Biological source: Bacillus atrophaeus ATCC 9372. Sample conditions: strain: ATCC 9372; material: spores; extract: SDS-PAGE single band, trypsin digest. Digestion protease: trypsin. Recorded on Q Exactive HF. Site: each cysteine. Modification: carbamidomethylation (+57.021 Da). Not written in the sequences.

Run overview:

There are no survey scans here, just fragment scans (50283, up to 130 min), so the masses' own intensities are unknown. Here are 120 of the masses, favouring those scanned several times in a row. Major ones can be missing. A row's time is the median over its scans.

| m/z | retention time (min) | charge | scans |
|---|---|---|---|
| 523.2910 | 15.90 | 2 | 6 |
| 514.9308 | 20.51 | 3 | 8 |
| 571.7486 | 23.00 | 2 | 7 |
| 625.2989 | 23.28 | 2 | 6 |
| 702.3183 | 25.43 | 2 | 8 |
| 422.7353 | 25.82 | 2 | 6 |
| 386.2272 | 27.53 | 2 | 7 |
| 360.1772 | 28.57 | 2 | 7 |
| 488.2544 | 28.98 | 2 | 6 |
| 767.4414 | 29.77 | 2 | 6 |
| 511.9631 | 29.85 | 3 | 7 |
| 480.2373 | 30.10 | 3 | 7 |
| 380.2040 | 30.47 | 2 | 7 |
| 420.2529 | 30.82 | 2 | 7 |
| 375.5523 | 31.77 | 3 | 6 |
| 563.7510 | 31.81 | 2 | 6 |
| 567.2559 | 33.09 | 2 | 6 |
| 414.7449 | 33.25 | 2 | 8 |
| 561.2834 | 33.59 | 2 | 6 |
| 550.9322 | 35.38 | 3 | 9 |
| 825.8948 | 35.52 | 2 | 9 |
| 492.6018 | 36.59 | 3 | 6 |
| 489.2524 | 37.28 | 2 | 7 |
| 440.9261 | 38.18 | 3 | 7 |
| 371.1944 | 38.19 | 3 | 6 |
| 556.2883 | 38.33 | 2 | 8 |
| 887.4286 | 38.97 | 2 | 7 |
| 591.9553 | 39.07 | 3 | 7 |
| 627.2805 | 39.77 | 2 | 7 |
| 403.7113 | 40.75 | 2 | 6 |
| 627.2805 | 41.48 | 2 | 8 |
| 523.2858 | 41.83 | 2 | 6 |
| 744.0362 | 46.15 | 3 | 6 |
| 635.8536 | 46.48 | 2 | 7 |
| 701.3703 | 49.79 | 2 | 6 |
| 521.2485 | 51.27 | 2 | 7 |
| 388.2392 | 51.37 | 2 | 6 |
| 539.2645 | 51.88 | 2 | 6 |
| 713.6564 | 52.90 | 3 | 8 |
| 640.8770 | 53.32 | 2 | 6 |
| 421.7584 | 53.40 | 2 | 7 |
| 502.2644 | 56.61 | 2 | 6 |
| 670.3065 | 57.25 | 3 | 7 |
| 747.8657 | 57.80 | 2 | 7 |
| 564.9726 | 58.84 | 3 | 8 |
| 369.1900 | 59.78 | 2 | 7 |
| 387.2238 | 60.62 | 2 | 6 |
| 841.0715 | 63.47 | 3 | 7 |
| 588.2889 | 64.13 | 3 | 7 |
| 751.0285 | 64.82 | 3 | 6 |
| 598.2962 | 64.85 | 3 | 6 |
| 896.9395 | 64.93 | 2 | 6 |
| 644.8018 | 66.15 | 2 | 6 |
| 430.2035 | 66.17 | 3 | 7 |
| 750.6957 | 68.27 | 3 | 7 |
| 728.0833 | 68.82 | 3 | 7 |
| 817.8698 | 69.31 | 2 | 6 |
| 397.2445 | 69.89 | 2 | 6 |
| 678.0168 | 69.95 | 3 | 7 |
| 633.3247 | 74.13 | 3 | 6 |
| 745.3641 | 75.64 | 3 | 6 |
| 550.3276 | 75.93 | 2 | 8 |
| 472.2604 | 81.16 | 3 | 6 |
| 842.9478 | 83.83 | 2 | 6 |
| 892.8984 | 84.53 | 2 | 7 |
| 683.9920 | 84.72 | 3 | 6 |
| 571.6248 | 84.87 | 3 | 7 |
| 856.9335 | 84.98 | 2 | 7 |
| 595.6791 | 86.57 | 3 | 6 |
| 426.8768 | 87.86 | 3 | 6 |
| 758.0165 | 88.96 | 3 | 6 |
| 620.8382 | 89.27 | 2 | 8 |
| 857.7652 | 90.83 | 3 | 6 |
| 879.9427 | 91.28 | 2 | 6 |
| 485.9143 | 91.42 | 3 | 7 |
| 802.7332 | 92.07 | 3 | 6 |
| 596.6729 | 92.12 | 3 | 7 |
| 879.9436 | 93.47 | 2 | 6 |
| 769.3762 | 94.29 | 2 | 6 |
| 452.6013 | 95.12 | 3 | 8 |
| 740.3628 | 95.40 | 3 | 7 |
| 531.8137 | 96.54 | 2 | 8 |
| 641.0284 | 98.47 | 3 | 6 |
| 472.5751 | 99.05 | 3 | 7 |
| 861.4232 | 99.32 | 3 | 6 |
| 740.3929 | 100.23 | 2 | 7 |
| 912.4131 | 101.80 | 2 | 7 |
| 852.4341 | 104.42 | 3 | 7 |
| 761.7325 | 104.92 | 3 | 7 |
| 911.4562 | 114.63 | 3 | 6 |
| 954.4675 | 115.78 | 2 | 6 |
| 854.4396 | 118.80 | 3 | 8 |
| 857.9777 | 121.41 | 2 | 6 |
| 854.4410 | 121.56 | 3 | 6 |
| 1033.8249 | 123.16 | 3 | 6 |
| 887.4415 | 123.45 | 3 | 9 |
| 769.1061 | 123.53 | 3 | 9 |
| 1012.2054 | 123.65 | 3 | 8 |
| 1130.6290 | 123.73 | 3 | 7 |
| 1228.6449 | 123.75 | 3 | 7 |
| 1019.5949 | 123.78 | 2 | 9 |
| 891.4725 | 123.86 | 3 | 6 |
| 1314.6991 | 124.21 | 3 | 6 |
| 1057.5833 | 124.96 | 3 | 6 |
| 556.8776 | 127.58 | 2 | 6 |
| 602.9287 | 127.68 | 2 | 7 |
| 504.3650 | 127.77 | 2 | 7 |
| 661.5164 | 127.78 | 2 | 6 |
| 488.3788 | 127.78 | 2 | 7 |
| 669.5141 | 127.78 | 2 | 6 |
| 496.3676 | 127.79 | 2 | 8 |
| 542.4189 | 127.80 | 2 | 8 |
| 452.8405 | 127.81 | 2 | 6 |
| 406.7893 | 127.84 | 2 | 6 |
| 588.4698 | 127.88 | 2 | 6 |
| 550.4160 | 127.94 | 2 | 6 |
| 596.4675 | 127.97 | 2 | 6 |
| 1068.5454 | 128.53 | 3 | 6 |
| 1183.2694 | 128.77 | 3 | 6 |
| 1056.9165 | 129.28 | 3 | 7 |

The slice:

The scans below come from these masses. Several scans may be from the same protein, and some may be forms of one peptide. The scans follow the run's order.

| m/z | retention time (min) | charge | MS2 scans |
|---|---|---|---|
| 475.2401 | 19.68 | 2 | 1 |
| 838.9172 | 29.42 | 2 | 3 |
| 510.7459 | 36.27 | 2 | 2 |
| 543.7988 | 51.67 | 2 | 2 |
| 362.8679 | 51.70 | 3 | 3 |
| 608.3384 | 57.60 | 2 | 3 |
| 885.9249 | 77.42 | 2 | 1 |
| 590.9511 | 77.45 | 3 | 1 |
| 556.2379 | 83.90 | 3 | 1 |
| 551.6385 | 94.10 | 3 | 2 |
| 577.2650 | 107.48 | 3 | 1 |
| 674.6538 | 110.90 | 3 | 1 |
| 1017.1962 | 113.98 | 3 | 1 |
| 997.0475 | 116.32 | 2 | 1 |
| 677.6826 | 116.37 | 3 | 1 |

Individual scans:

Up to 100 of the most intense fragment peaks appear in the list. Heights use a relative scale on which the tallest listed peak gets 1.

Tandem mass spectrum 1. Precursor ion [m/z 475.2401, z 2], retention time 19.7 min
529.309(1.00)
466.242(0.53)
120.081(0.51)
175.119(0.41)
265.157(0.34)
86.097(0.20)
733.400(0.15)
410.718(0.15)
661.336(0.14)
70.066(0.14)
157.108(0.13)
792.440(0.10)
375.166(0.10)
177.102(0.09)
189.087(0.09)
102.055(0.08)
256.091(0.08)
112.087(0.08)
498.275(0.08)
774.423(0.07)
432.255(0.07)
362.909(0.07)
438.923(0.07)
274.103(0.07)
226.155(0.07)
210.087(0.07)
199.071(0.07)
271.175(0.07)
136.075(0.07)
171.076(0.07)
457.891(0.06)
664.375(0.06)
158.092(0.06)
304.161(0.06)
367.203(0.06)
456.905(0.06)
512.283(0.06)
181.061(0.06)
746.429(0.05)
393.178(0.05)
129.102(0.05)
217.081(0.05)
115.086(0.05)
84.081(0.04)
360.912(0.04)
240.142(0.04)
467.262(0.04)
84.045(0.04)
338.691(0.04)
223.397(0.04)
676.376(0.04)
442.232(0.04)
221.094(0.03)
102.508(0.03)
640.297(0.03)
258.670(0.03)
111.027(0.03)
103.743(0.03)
Peak identities: 175.12 = y1, 304.16 = y2, 432.26 = y3, 529.31 = y4, 265.16 = y4(2+), 676.38 = y5, 338.69 = y5(2+), 733.40 = y6, 367.20 = y6(2+), 410.72 = y7(2+), 217.08 = b2, 274.10 = b3, 157.11 = y1-H2O, 158.09 = y1-NH3, 512.28 = y4-NH3, 199.07 = b2-H2O, 256.09 = b3-H2O, 102.06 = a1, 189.09 = a2, 226.16 = internal PK, 70.07 = imm P, 84.05 = imm E-H2O, 84.08 = imm K-NH3, 112.09 = imm R-NH3, 120.08 = imm F
Top hit: ESGFPKER
Estimated confidence: near certain, 99%
Protein: Malate dehydrogenase (mdh, A0ABM5M028)
Another precursor seems to contribute: RQAAAYIR, charge 2, m/z 474.77; its peaks: 498.28 = b5, 661.34 = b6, 664.38 = y6, 774.42 = b7, 792.44 = y7

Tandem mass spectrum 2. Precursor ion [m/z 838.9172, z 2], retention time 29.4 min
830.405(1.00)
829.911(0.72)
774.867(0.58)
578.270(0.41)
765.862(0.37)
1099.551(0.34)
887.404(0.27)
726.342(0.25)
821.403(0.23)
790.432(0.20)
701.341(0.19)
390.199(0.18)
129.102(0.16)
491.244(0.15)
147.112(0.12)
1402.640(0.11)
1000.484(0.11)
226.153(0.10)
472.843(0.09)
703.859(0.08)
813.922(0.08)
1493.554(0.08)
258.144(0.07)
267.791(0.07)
Peak identities: 147.11 = y1, 390.20 = y3, 491.24 = y4, 578.27 = y5, 790.43 = y7, 726.34 = y13(2+), 774.87 = y14(2+), 226.15 = b2, 887.40 = b8, 1000.48 = b9, 1099.55 = b10, 701.34 = b13(2+), 765.86 = b14(2+), 129.10 = y1-H2O, 258.14 = y2-H2O, 829.91 = p-H2O(2+), 830.41 = p-NH3(2+)
Top hit: KPGMSRDDLVSTNEK
Estimated confidence: near certain, 99%
Protein: Malate dehydrogenase (mdh, A0ABM5M028)

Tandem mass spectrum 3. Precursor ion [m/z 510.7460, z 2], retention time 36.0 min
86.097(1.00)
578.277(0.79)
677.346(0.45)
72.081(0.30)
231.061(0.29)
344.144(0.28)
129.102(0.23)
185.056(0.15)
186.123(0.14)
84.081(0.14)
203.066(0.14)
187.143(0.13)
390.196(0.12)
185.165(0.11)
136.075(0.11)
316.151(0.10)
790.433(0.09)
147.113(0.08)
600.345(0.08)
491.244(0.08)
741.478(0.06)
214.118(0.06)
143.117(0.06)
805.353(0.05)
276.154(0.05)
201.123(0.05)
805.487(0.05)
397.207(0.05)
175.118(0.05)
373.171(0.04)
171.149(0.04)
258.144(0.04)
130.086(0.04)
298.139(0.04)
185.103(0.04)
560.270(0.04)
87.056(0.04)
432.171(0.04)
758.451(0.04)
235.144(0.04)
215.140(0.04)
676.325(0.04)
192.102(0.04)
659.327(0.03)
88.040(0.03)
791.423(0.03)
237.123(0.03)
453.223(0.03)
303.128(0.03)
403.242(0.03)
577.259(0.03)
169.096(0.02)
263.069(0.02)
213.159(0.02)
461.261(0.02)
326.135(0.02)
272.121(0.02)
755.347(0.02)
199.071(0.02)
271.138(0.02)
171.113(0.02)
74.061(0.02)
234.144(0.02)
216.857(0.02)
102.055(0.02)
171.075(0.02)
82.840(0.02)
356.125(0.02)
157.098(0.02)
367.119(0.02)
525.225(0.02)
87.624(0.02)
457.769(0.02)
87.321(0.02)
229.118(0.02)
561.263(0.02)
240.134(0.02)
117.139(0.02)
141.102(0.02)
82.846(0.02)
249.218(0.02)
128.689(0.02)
Relative to scan 2, the neutral mass is about 656.34 Da lighter. Recurring here: that scan's y1, y3, y4, y5 and y7. Shifted by that mass: that scan's b8 to 231.06 (b2 here), b9 to 344.14 (b3 here).
Peak identities: 147.11 = y1, 276.15 = y2, 390.20 = y3, 491.24 = y4, 578.28 = y5, 677.35 = y6, 790.43 = y7, 231.06 = b2, 344.14 = b3, 129.10 = y1-H2O, 130.09 = y1-NH3, 258.14 = y2-H2O, 373.17 = y3-NH3, 237.12 = y4-H2O(2+), 560.27 = y5-H2O, 659.33 = y6-H2O, 326.14 = b3-H2O, 88.04 = a1, 203.07 = a2, 316.15 = a3, 185.17 = internal LV-CO, 201.12 = internal DL-CO, 213.16 = internal LV, 229.12 = internal DL, 303.13 = internal STN, 432.17 = internal STNE, 72.08 = imm V, 74.06 = imm T, 84.08 = imm K-NH3, 86.10 = imm L/I, 87.06 = imm N, 102.06 = imm E
Top hit: DDLVSTNEK
Estimated confidence: near certain, 99%
Protein: Malate dehydrogenase (mdh, A0ABM5M028)

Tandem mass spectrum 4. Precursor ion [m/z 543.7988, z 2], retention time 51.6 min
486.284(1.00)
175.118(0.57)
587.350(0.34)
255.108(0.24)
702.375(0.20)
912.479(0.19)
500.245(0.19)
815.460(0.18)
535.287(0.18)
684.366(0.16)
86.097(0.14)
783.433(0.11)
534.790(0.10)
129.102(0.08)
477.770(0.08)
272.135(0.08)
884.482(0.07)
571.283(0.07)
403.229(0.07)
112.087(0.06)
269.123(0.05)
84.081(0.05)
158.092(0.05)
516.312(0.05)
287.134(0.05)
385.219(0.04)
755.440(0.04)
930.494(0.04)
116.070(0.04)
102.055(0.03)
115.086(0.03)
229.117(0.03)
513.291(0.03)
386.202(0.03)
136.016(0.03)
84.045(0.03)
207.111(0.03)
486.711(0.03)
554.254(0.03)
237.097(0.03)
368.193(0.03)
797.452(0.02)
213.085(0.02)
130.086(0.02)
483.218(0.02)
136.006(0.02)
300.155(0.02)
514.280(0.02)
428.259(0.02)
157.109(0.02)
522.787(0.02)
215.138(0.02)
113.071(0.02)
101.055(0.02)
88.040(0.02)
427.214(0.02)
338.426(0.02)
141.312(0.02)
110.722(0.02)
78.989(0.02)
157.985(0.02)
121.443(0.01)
Peak identities: 175.12 = y1, 403.23 = y3, 516.31 = y4, 587.35 = y5, 702.38 = y6, 815.46 = y7, 486.28 = y8(2+), 272.14 = b2, 385.22 = b3, 500.25 = b4, 571.28 = b5, 684.37 = b6, 783.43 = b7, 912.48 = b8, 157.11 = y1-H2O, 158.09 = y1-NH3, 287.13 = y2-NH3, 386.20 = y3-NH3, 797.45 = y7-H2O, 477.77 = y8-NH3(2+), 255.11 = b2-NH3, 368.19 = b3-NH3, 483.22 = b4-NH3, 554.25 = b5-NH3, 88.04 = a1, 755.44 = a7, 884.48 = a8, 534.79 = p-H2O(2+), 535.29 = p-NH3(2+), 229.12 = internal ID, 300.16 = internal IDA, 84.05 = imm E-H2O, 86.10 = imm L/I, 102.06 = imm E, 112.09 = imm R-NH3
Top hit: DRIDAIVER
Estimated confidence: near certain, 99%
Protein: Malate dehydrogenase (mdh, A0ABM5M028)

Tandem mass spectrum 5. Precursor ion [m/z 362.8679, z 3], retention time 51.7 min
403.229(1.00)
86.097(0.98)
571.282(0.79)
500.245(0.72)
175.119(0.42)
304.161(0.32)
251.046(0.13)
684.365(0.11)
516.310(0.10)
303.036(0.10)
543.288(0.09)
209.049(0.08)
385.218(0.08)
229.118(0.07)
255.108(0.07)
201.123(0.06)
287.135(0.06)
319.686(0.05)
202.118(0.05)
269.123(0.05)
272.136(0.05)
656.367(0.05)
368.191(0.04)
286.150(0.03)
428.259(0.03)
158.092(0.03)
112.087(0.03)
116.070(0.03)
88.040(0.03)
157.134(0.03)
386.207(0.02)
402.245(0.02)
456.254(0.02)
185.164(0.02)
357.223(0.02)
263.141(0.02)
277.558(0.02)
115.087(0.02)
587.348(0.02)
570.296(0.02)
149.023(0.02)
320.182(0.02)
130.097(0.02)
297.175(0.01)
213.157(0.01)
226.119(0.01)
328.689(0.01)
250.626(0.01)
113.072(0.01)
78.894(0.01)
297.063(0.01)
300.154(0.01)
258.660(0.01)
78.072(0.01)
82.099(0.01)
The same neutral mass as scan 4, at another charge and at about the same time. The peaks in common include scan 4's b3, b4, b5, b6, y1, y3, y4 and y5.
Peak identities: 175.12 = y1, 304.16 = y2, 403.23 = y3, 202.12 = y3(2+), 516.31 = y4, 258.66 = y4(2+), 587.35 = y5, 272.14 = b2, 385.22 = b3, 500.25 = b4, 250.63 = b4(2+), 571.28 = b5, 684.37 = b6, 158.09 = y1-NH3, 286.15 = y2-H2O, 287.14 = y2-NH3, 255.11 = b2-NH3, 368.19 = b3-NH3, 88.04 = a1, 357.22 = a3, 543.29 = a5, 656.37 = a6, 185.16 = internal IV-CO, 201.12 = internal ID-CO, 213.16 = internal IV, 229.12 = internal ID, 300.15 = internal IDA, 456.25 = internal RIDA, 86.10 = imm L/I, 112.09 = imm R-NH3
Top hit: DRIDAIVER
Estimated confidence: near certain, 99%
Protein: Malate dehydrogenase (mdh, A0ABM5M028)

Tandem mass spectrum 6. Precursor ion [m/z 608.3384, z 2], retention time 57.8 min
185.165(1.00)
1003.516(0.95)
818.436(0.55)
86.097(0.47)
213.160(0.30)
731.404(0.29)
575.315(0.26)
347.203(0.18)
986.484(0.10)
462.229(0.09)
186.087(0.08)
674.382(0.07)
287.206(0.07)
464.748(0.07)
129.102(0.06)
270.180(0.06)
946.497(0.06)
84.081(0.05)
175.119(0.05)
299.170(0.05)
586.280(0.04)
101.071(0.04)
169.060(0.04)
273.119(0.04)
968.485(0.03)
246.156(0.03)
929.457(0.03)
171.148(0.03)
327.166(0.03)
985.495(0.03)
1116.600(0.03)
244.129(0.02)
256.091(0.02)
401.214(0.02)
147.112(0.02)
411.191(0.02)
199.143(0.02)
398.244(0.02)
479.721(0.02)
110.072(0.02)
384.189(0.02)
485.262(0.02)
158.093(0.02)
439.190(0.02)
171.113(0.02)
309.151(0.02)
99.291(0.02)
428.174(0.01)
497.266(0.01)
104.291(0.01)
Peak identities: 175.12 = y1, 246.16 = y2, 347.20 = y3, 462.23 = y4, 575.32 = y5, 674.38 = y6, 731.40 = y7, 818.44 = y8, 946.50 = y9, 1003.52 = y10, 1116.60 = y11, 213.16 = b2, 270.18 = b3, 158.09 = y1-NH3, 464.75 = y9-H2O(2+), 986.48 = y10-NH3, 185.17 = a2, 171.11 = internal IG, 186.09 = internal GQ, 244.13 = internal SGV, 273.12 = internal GQS, 299.17 = internal IGQ, 86.10 = imm L/I, 101.07 = imm Q
Top hit: VIGQSGVLDTAR
Estimated confidence: near certain, 99%
Protein: Malate dehydrogenase (mdh, A0ABM5M028)

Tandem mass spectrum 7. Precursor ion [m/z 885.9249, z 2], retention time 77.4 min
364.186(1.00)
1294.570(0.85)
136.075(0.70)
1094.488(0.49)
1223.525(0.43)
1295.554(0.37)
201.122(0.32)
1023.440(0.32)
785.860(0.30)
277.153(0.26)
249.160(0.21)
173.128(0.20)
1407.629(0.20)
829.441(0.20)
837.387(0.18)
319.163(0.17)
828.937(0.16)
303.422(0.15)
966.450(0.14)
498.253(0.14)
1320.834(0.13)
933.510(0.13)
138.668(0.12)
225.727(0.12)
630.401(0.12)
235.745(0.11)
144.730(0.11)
Peak identities: 498.25 = y4, 837.39 = y7, 1023.44 = y9, 1094.49 = y10, 1223.53 = y11, 1294.57 = y12, 1407.63 = y13, 785.86 = y14(2+), 201.12 = b2, 364.19 = b3, 173.13 = a2, 249.16 = internal LY-CO, 277.15 = internal LY, 136.08 = imm Y
Top hit: SLYIAEAGEHAMSYTK
Estimated confidence: near certain, 99%
Protein: Hydrolase (BATR1942_10110, A0ABM5LYV6)

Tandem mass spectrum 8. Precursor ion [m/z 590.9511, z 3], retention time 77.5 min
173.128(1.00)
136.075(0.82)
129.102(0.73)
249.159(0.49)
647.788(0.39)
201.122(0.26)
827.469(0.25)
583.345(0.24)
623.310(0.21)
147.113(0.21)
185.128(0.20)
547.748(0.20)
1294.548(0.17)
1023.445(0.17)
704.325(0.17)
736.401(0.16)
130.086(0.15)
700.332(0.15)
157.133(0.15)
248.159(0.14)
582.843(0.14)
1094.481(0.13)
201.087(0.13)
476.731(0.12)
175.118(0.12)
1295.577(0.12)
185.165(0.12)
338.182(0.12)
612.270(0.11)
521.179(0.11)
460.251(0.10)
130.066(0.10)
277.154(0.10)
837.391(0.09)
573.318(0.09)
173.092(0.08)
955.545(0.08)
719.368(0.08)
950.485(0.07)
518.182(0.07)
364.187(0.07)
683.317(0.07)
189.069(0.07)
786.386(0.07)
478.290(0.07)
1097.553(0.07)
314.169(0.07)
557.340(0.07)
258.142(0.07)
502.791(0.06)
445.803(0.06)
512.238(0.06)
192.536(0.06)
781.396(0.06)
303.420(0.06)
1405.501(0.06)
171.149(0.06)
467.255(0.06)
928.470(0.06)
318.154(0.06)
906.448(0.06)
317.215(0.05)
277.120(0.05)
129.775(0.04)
The same neutral mass as scan 7, at another charge and at about the same time. Recurring here: that scan's b2, b3, y7, y9, y10 and y12.
Peak identities: 147.11 = y1, 248.16 = y2, 700.33 = y6, 837.39 = y7, 1023.45 = y9, 512.24 = y9(2+), 1094.48 = y10, 547.75 = y10(2+), 612.27 = y11(2+), 1294.55 = y12, 647.79 = y12(2+), 704.33 = y13(2+), 201.12 = b2, 364.19 = b3, 129.10 = y1-H2O, 130.09 = y1-NH3, 683.32 = y6-NH3, 173.13 = a2, 157.13 = internal IA-CO, 173.09 = internal AE-CO, 185.13 = internal IA, 201.09 = internal AE, 249.16 = internal LY-CO, 277.15 = internal LY, 314.17 = internal IAE, 136.08 = imm Y
Top hit: SLYIAEAGEHAMSYTK
Estimated confidence: near certain, 99%
Protein: Hydrolase (BATR1942_10110, A0ABM5LYV6)

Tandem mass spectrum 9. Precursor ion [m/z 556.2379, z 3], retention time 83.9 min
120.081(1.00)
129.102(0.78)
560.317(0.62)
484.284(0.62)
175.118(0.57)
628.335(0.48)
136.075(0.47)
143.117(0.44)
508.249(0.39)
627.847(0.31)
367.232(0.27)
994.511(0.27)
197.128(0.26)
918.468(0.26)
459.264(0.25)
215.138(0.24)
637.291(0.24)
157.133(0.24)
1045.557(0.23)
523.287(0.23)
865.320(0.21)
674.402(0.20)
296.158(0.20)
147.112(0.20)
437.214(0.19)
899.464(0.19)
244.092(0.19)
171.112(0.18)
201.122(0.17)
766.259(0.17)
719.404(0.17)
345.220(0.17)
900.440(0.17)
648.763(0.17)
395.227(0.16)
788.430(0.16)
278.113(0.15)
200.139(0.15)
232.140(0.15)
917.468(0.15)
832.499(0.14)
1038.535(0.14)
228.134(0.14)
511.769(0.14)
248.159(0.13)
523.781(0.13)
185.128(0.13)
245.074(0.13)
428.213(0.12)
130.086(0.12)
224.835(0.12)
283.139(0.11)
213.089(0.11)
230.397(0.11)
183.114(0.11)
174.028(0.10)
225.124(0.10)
Peak identities: 175.12 = y1, 437.21 = y3, 508.25 = y4, 637.29 = y5, 213.09 = b2-H2O, 766.26 = b7-H2O, 865.32 = b8-H2O, 120.08 = imm F
Top hit: ETEDGHDVFEAFDR
Estimated confidence: very likely, 90%
Protein: Hydrolase (BATR1942_10110, A0ABM5LYV6)

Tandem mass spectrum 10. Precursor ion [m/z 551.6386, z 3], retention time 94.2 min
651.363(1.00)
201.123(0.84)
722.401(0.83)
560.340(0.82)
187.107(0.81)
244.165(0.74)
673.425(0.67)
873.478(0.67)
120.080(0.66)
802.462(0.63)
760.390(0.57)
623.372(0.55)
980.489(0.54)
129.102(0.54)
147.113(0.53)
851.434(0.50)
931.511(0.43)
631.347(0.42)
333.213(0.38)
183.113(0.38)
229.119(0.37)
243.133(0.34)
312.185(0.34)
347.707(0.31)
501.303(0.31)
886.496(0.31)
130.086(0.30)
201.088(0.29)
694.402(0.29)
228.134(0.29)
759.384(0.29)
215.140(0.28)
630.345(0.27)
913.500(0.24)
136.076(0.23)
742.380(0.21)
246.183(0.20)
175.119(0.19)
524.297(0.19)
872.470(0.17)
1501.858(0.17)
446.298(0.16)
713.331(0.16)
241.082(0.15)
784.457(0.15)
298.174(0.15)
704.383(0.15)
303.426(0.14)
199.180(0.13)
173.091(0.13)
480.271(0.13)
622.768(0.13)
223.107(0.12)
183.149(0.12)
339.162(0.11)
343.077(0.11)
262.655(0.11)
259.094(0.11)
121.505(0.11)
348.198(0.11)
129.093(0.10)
Peak identities: 147.11 = y1, 246.18 = y2, 333.21 = y3, 446.30 = y4, 560.34 = y5, 673.43 = y6, 802.46 = y7, 931.51 = y8, 651.36 = b5, 722.40 = b6, 851.43 = b7, 980.49 = b8, 129.10 = y1-H2O, 130.09 = y1-NH3, 215.14 = y4-NH3(2+), 784.46 = y7-H2O, 913.50 = y8-H2O, 704.38 = b6-H2O, 694.40 = a6, 173.09 = internal AE-CO, 183.11 = internal LS-H2O, 187.11 = internal SV, 201.09 = internal AE, 201.12 = internal LS, 228.13 = internal LN, 241.08 = internal EE-H2O, 243.13 = internal EL, 259.09 = internal EE, 120.08 = imm F
Top hit: FRTFVAEELNLSVK
Estimated confidence: near certain, 99%
Protein: Malate dehydrogenase (mdh, A0ABM5M028)

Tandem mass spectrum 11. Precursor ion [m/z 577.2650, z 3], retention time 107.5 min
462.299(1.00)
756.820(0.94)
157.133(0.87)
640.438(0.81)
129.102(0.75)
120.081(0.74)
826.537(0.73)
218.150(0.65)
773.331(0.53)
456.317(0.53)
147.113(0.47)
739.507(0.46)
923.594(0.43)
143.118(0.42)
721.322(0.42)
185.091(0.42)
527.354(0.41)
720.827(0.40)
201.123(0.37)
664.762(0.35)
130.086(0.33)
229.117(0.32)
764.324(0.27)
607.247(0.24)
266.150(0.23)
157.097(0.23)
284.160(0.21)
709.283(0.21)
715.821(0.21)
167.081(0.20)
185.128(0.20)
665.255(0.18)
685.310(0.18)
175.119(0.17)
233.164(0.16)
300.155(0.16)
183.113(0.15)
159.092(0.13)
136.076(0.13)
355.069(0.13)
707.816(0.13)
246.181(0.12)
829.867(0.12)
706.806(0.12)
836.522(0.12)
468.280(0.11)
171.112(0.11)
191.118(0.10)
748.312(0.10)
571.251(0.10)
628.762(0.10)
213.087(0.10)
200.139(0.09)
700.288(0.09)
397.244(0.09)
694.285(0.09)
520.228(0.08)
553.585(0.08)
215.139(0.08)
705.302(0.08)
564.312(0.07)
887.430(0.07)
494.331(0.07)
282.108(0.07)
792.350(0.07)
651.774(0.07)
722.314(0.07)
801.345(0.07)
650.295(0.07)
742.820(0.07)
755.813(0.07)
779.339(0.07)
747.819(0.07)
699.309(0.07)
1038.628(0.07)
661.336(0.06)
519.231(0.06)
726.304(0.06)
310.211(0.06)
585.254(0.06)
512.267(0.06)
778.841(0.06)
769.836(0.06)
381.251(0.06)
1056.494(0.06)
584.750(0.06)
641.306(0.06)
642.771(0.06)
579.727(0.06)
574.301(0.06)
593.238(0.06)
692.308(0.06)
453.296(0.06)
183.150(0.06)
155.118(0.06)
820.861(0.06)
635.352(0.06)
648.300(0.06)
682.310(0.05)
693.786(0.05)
Peak identities: 147.11 = y1, 218.15 = y2, 650.30 = y12(2+), 715.82 = y13(2+), 773.33 = y14(2+), 829.87 = y15(2+), 553.59 = y15(3+), 185.13 = b2, 300.16 = b3, 129.10 = y1-H2O, 130.09 = y1-NH3, 200.14 = y2-H2O, 201.12 = y2-NH3, 648.30 = y6-NH3, 584.75 = y11-H2O(2+), 706.81 = y13-H2O(2+), 764.32 = y14-H2O(2+), 820.86 = y15-H2O(2+), 157.13 = a2, 266.15 = internal SPV-H2O, 284.16 = internal SPV, 120.08 = imm F, 585.25 = y11-H2O(2+) iso1
Top hit: ALDMLEASPVQGFDAK plus a calcium ion in place of two protons (+37.947 Da), site not determined
Estimated confidence: toss-up, 40%
Protein: Malate dehydrogenase (mdh, A0ABM5M028), if the peptide is right

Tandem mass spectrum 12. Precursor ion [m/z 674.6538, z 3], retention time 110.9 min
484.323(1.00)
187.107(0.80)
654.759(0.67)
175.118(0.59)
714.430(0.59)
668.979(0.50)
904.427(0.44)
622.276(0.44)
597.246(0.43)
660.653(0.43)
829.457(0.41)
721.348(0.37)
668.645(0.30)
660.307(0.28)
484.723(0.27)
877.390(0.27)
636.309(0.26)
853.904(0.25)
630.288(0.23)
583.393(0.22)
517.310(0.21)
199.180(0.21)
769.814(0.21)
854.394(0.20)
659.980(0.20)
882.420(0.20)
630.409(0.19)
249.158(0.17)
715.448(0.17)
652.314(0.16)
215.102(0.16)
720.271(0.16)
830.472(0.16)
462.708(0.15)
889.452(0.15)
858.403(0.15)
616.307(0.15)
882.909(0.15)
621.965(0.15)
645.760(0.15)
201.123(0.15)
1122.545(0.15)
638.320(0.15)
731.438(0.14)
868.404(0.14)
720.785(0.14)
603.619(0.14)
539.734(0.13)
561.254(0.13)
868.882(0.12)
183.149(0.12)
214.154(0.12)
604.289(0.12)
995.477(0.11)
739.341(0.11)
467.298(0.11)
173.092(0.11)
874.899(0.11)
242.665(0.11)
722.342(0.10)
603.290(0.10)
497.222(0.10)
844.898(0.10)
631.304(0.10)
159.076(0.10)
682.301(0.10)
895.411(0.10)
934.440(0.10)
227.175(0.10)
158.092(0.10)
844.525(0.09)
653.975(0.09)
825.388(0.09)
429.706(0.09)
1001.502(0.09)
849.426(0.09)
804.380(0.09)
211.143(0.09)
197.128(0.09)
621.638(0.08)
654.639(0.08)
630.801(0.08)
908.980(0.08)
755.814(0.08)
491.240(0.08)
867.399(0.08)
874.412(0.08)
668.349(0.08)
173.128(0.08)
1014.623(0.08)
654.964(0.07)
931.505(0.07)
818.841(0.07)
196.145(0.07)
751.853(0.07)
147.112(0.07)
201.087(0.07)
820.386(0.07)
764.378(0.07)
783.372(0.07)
Peak identities: no ion series assigned
Top hit: no reliable match

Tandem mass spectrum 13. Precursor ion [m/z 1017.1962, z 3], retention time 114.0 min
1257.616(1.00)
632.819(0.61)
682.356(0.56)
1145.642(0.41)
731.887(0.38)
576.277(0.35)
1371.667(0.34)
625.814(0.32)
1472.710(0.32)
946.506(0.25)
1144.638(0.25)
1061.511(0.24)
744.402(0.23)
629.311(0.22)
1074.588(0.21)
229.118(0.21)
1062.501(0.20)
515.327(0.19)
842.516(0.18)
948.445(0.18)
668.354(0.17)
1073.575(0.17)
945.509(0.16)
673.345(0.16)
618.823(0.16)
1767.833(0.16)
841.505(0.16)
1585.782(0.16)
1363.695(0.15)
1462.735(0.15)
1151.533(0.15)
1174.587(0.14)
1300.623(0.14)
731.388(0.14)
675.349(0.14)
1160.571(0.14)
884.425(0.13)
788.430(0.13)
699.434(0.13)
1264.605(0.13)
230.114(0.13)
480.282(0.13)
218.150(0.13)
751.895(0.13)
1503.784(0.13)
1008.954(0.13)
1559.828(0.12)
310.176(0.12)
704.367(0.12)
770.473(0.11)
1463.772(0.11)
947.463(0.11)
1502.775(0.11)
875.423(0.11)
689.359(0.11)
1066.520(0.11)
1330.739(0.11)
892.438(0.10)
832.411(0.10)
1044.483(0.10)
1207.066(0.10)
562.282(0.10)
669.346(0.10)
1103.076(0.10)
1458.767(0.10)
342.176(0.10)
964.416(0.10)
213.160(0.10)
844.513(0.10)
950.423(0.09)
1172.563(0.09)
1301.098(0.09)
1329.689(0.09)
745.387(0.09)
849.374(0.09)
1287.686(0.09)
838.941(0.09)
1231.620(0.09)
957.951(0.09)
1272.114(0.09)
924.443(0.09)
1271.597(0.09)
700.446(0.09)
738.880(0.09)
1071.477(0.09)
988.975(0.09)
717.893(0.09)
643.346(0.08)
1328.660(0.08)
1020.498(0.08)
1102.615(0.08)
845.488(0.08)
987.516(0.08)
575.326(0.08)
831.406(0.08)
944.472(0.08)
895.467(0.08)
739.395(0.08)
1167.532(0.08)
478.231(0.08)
Peak identities: 310.18 = y2, 480.28 = y4, 643.35 = y5, 744.40 = y6, 875.42 = y7, 1061.51 = y9, 1160.57 = y10, 1257.62 = y11, 629.31 = y11(2+), 1371.67 = y12, 1472.71 = y13, 1585.78 = y14, 229.12 = b2, 892.44 = b8, 1151.53 = b10, 576.28 = b10(2+), 632.82 = b11(2+), 1363.70 = b12, 682.36 = b12(2+), 731.89 = b13(2+), 788.43 = b14(2+), 838.94 = b15(2+), 1044.48 = y9-NH3, 575.33 = b5-H2O, 673.35 = b12-H2O(2+)
Top hit: DIVKHSPDCVIVVLTNPVDAMTYAVYK with an M+2 precursor
Estimated confidence: near certain, 99%
Protein: Malate dehydrogenase (mdh, A0ABM5M028)

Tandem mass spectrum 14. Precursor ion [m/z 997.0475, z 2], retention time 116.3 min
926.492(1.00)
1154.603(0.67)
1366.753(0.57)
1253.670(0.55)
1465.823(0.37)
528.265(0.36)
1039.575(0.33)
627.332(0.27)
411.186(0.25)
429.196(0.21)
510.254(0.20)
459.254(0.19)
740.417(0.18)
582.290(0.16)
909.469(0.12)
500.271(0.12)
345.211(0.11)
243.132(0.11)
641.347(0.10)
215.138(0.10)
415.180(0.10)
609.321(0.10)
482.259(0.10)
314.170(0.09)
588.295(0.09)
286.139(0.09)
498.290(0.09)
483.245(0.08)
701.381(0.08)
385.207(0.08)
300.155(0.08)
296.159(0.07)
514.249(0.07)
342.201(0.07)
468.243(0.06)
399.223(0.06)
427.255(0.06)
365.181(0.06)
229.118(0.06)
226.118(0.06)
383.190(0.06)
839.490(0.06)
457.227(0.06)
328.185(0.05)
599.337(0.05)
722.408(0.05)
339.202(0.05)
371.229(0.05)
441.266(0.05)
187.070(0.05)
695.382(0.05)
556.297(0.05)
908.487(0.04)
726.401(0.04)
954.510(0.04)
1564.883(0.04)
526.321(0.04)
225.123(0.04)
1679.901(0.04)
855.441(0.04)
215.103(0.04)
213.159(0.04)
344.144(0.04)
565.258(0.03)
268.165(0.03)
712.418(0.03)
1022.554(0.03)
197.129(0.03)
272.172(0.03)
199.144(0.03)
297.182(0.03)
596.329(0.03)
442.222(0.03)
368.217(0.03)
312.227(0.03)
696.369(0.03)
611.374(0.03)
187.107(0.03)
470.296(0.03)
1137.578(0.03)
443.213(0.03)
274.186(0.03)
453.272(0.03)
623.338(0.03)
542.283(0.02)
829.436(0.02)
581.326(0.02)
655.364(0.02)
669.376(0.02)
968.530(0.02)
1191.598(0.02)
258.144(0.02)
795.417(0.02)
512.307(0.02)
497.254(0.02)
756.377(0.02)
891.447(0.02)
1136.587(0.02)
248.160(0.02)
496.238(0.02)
Peak identities: 248.16 = y2, 345.21 = y3, 459.25 = y4, 588.30 = y5, 701.38 = y6, 829.44 = y7, 926.49 = y8, 1039.58 = y9, 1154.60 = y10, 1253.67 = y11, 1366.75 = y12, 1465.82 = y13, 1564.88 = y14, 1679.90 = y15, 243.13 = b2, 314.17 = b3, 429.20 = b4, 528.27 = b5, 627.33 = b6, 740.42 = b7, 839.49 = b8, 954.51 = b9, 328.19 = y3-NH3, 908.49 = y8-H2O, 909.47 = y8-NH3, 1022.55 = y9-NH3, 1136.59 = y10-H2O, 1137.58 = y10-NH3, 225.12 = b2-H2O, 296.16 = b3-H2O, 411.19 = b4-H2O, 510.25 = b5-H2O, 609.32 = b6-H2O, 722.41 = b7-H2O, 215.14 = a2, 500.27 = a5, 599.34 = a6, 712.42 = a7, 187.07 = internal AD, 187.11 = internal DV-CO, 199.14 = internal VV, 213.16 = internal VL, 215.10 = internal DV, 226.12 = internal PQ, 229.12 = internal DI, 286.14 = internal ADV, 300.16 = internal LAD, 312.23 = internal VVL, 339.20 = internal IPQ, 385.21 = internal ADVV, 399.22 = internal LADV, 427.26 = internal DVVL, 441.27 = internal LVDI, 468.24 = internal PQLE, 582.29 = internal PQLEN
Top hit: ELADVVLVDIPQLENPTK
Estimated confidence: near certain, 99%
Protein: Malate dehydrogenase (mdh, A0ABM5M028)

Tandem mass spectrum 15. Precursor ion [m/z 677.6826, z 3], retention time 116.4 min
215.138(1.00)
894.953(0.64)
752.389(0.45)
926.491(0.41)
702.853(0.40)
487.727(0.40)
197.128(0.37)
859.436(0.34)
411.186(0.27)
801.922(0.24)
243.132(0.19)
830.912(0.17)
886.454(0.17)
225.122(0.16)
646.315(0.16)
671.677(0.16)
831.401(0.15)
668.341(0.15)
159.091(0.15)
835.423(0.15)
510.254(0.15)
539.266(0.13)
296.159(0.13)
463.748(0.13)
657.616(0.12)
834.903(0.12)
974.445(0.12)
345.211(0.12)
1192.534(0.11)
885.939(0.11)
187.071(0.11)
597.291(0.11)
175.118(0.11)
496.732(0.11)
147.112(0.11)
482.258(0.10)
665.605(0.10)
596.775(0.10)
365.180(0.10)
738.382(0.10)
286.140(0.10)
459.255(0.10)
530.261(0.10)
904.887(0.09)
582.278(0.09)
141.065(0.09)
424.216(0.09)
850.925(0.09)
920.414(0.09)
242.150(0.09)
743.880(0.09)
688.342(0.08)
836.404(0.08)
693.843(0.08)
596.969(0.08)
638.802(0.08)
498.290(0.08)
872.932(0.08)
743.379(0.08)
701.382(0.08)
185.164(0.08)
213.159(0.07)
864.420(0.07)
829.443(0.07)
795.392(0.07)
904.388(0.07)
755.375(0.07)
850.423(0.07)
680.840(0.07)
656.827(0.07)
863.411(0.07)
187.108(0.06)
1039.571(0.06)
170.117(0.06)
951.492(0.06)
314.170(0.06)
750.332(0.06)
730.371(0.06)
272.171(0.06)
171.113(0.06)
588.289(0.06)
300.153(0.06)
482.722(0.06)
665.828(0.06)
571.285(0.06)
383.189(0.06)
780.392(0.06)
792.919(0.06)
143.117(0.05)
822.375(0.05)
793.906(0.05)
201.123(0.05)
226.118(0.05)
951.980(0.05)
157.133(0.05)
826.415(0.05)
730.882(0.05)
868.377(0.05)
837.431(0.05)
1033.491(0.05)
Relative to scan 14, this peptide measures about 37.95 Da heavier. The peaks in common include scan 14's b3, y3, y4, y5, y6, y7, y8 and y9. Moved by the same mass: scan 14's y10 to 1192.53.
Peak identities: 147.11 = y1, 345.21 = y3, 459.26 = y4, 588.29 = y5, 701.38 = y6, 829.44 = y7, 926.49 = y8, 463.75 = y8(2+), 1039.57 = y9, 1192.53 = y10, 596.78 = y10(2+), 646.32 = y11(2+), 702.85 = y12(2+), 752.39 = y13(2+), 801.92 = y14(2+), 859.44 = y15(2+), 894.95 = y16(2+), 596.97 = y16(3+), 951.49 = y17(2+), 243.13 = b2, 314.17 = b3, 286.14 = y5-NH3(2+), 693.84 = y12-H2O(2+), 743.38 = y13-H2O(2+), 743.88 = y13-NH3(2+), 792.92 = y14-H2O(2+), 850.42 = y15-H2O(2+), 850.93 = y15-NH3(2+), 885.94 = y16-H2O(2+), 225.12 = b2-H2O, 296.16 = b3-H2O, 411.19 = b4-H2O, 510.25 = b5-H2O, 974.45 = b9-H2O, 215.14 = a2, 671.68 = p-H2O(3+), 185.16 = internal VL-CO, 187.07 = internal AD, 213.16 = internal VL, 226.12 = internal PQ, 242.15 = internal QL, 300.15 = internal LAD
Top hit: ELADVVLVDIPQLENPTK with a calcium ion in place of two protons (+37.947 Da); the site is not settled
Estimated confidence: very likely, 90%
Protein: Malate dehydrogenase (mdh, A0ABM5M028)

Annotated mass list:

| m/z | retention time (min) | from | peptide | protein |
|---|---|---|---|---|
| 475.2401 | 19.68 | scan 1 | ESGFPKER | mdh |
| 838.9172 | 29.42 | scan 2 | KPGMSRDDLVSTNEK | mdh |
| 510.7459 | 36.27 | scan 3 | DDLVSTNEK | mdh |
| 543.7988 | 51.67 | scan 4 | DRIDAIVER | mdh |
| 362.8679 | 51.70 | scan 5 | DRIDAIVER | mdh |
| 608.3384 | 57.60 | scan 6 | VIGQSGVLDTAR | mdh |
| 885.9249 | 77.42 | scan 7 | SLYIAEAGEHAMSYTK | Hydrolase (A0ABM5LYV6) |
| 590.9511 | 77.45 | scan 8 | SLYIAEAGEHAMSYTK | Hydrolase (A0ABM5LYV6) |
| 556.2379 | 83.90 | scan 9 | ETEDGHDVFEAFDR | Hydrolase (A0ABM5LYV6) |
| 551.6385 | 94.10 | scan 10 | FRTFVAEELNLSVK | mdh |
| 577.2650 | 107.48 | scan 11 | ALDMLEASPVQGFDAK plus a calcium ion in place of two protons (+37.947 Da), site not determined (only a guess) | mdh, if the peptide is right |
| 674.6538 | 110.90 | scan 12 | unknown | - |
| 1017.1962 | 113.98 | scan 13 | DIVKHSPDCVIVVLTNPVDAMTYAVYK with an M+2 precursor | mdh |
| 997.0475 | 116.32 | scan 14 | ELADVVLVDIPQLENPTK | mdh |
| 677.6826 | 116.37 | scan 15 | ELADVVLVDIPQLENPTK, carrying a calcium ion in place of two protons (+37.947 Da) at an undetermined site | mdh |

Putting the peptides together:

- Scans 1, 2, 3, 4, 5, 6, 10, 13, 14 and 15: 8 peptides of Malate dehydrogenase (mdh, A0ABM5M028). These scans cover residues 28-45, 88-102, 110-170 and 205-213 of its 312 residues. Scan 11 may belong here too.
- Scans 7, 8 and 9: 2 peptides of Hydrolase (BATR1942_10110, A0ABM5LYV6). These scans cover residues 70-83 and 298-313 of its 332 residues.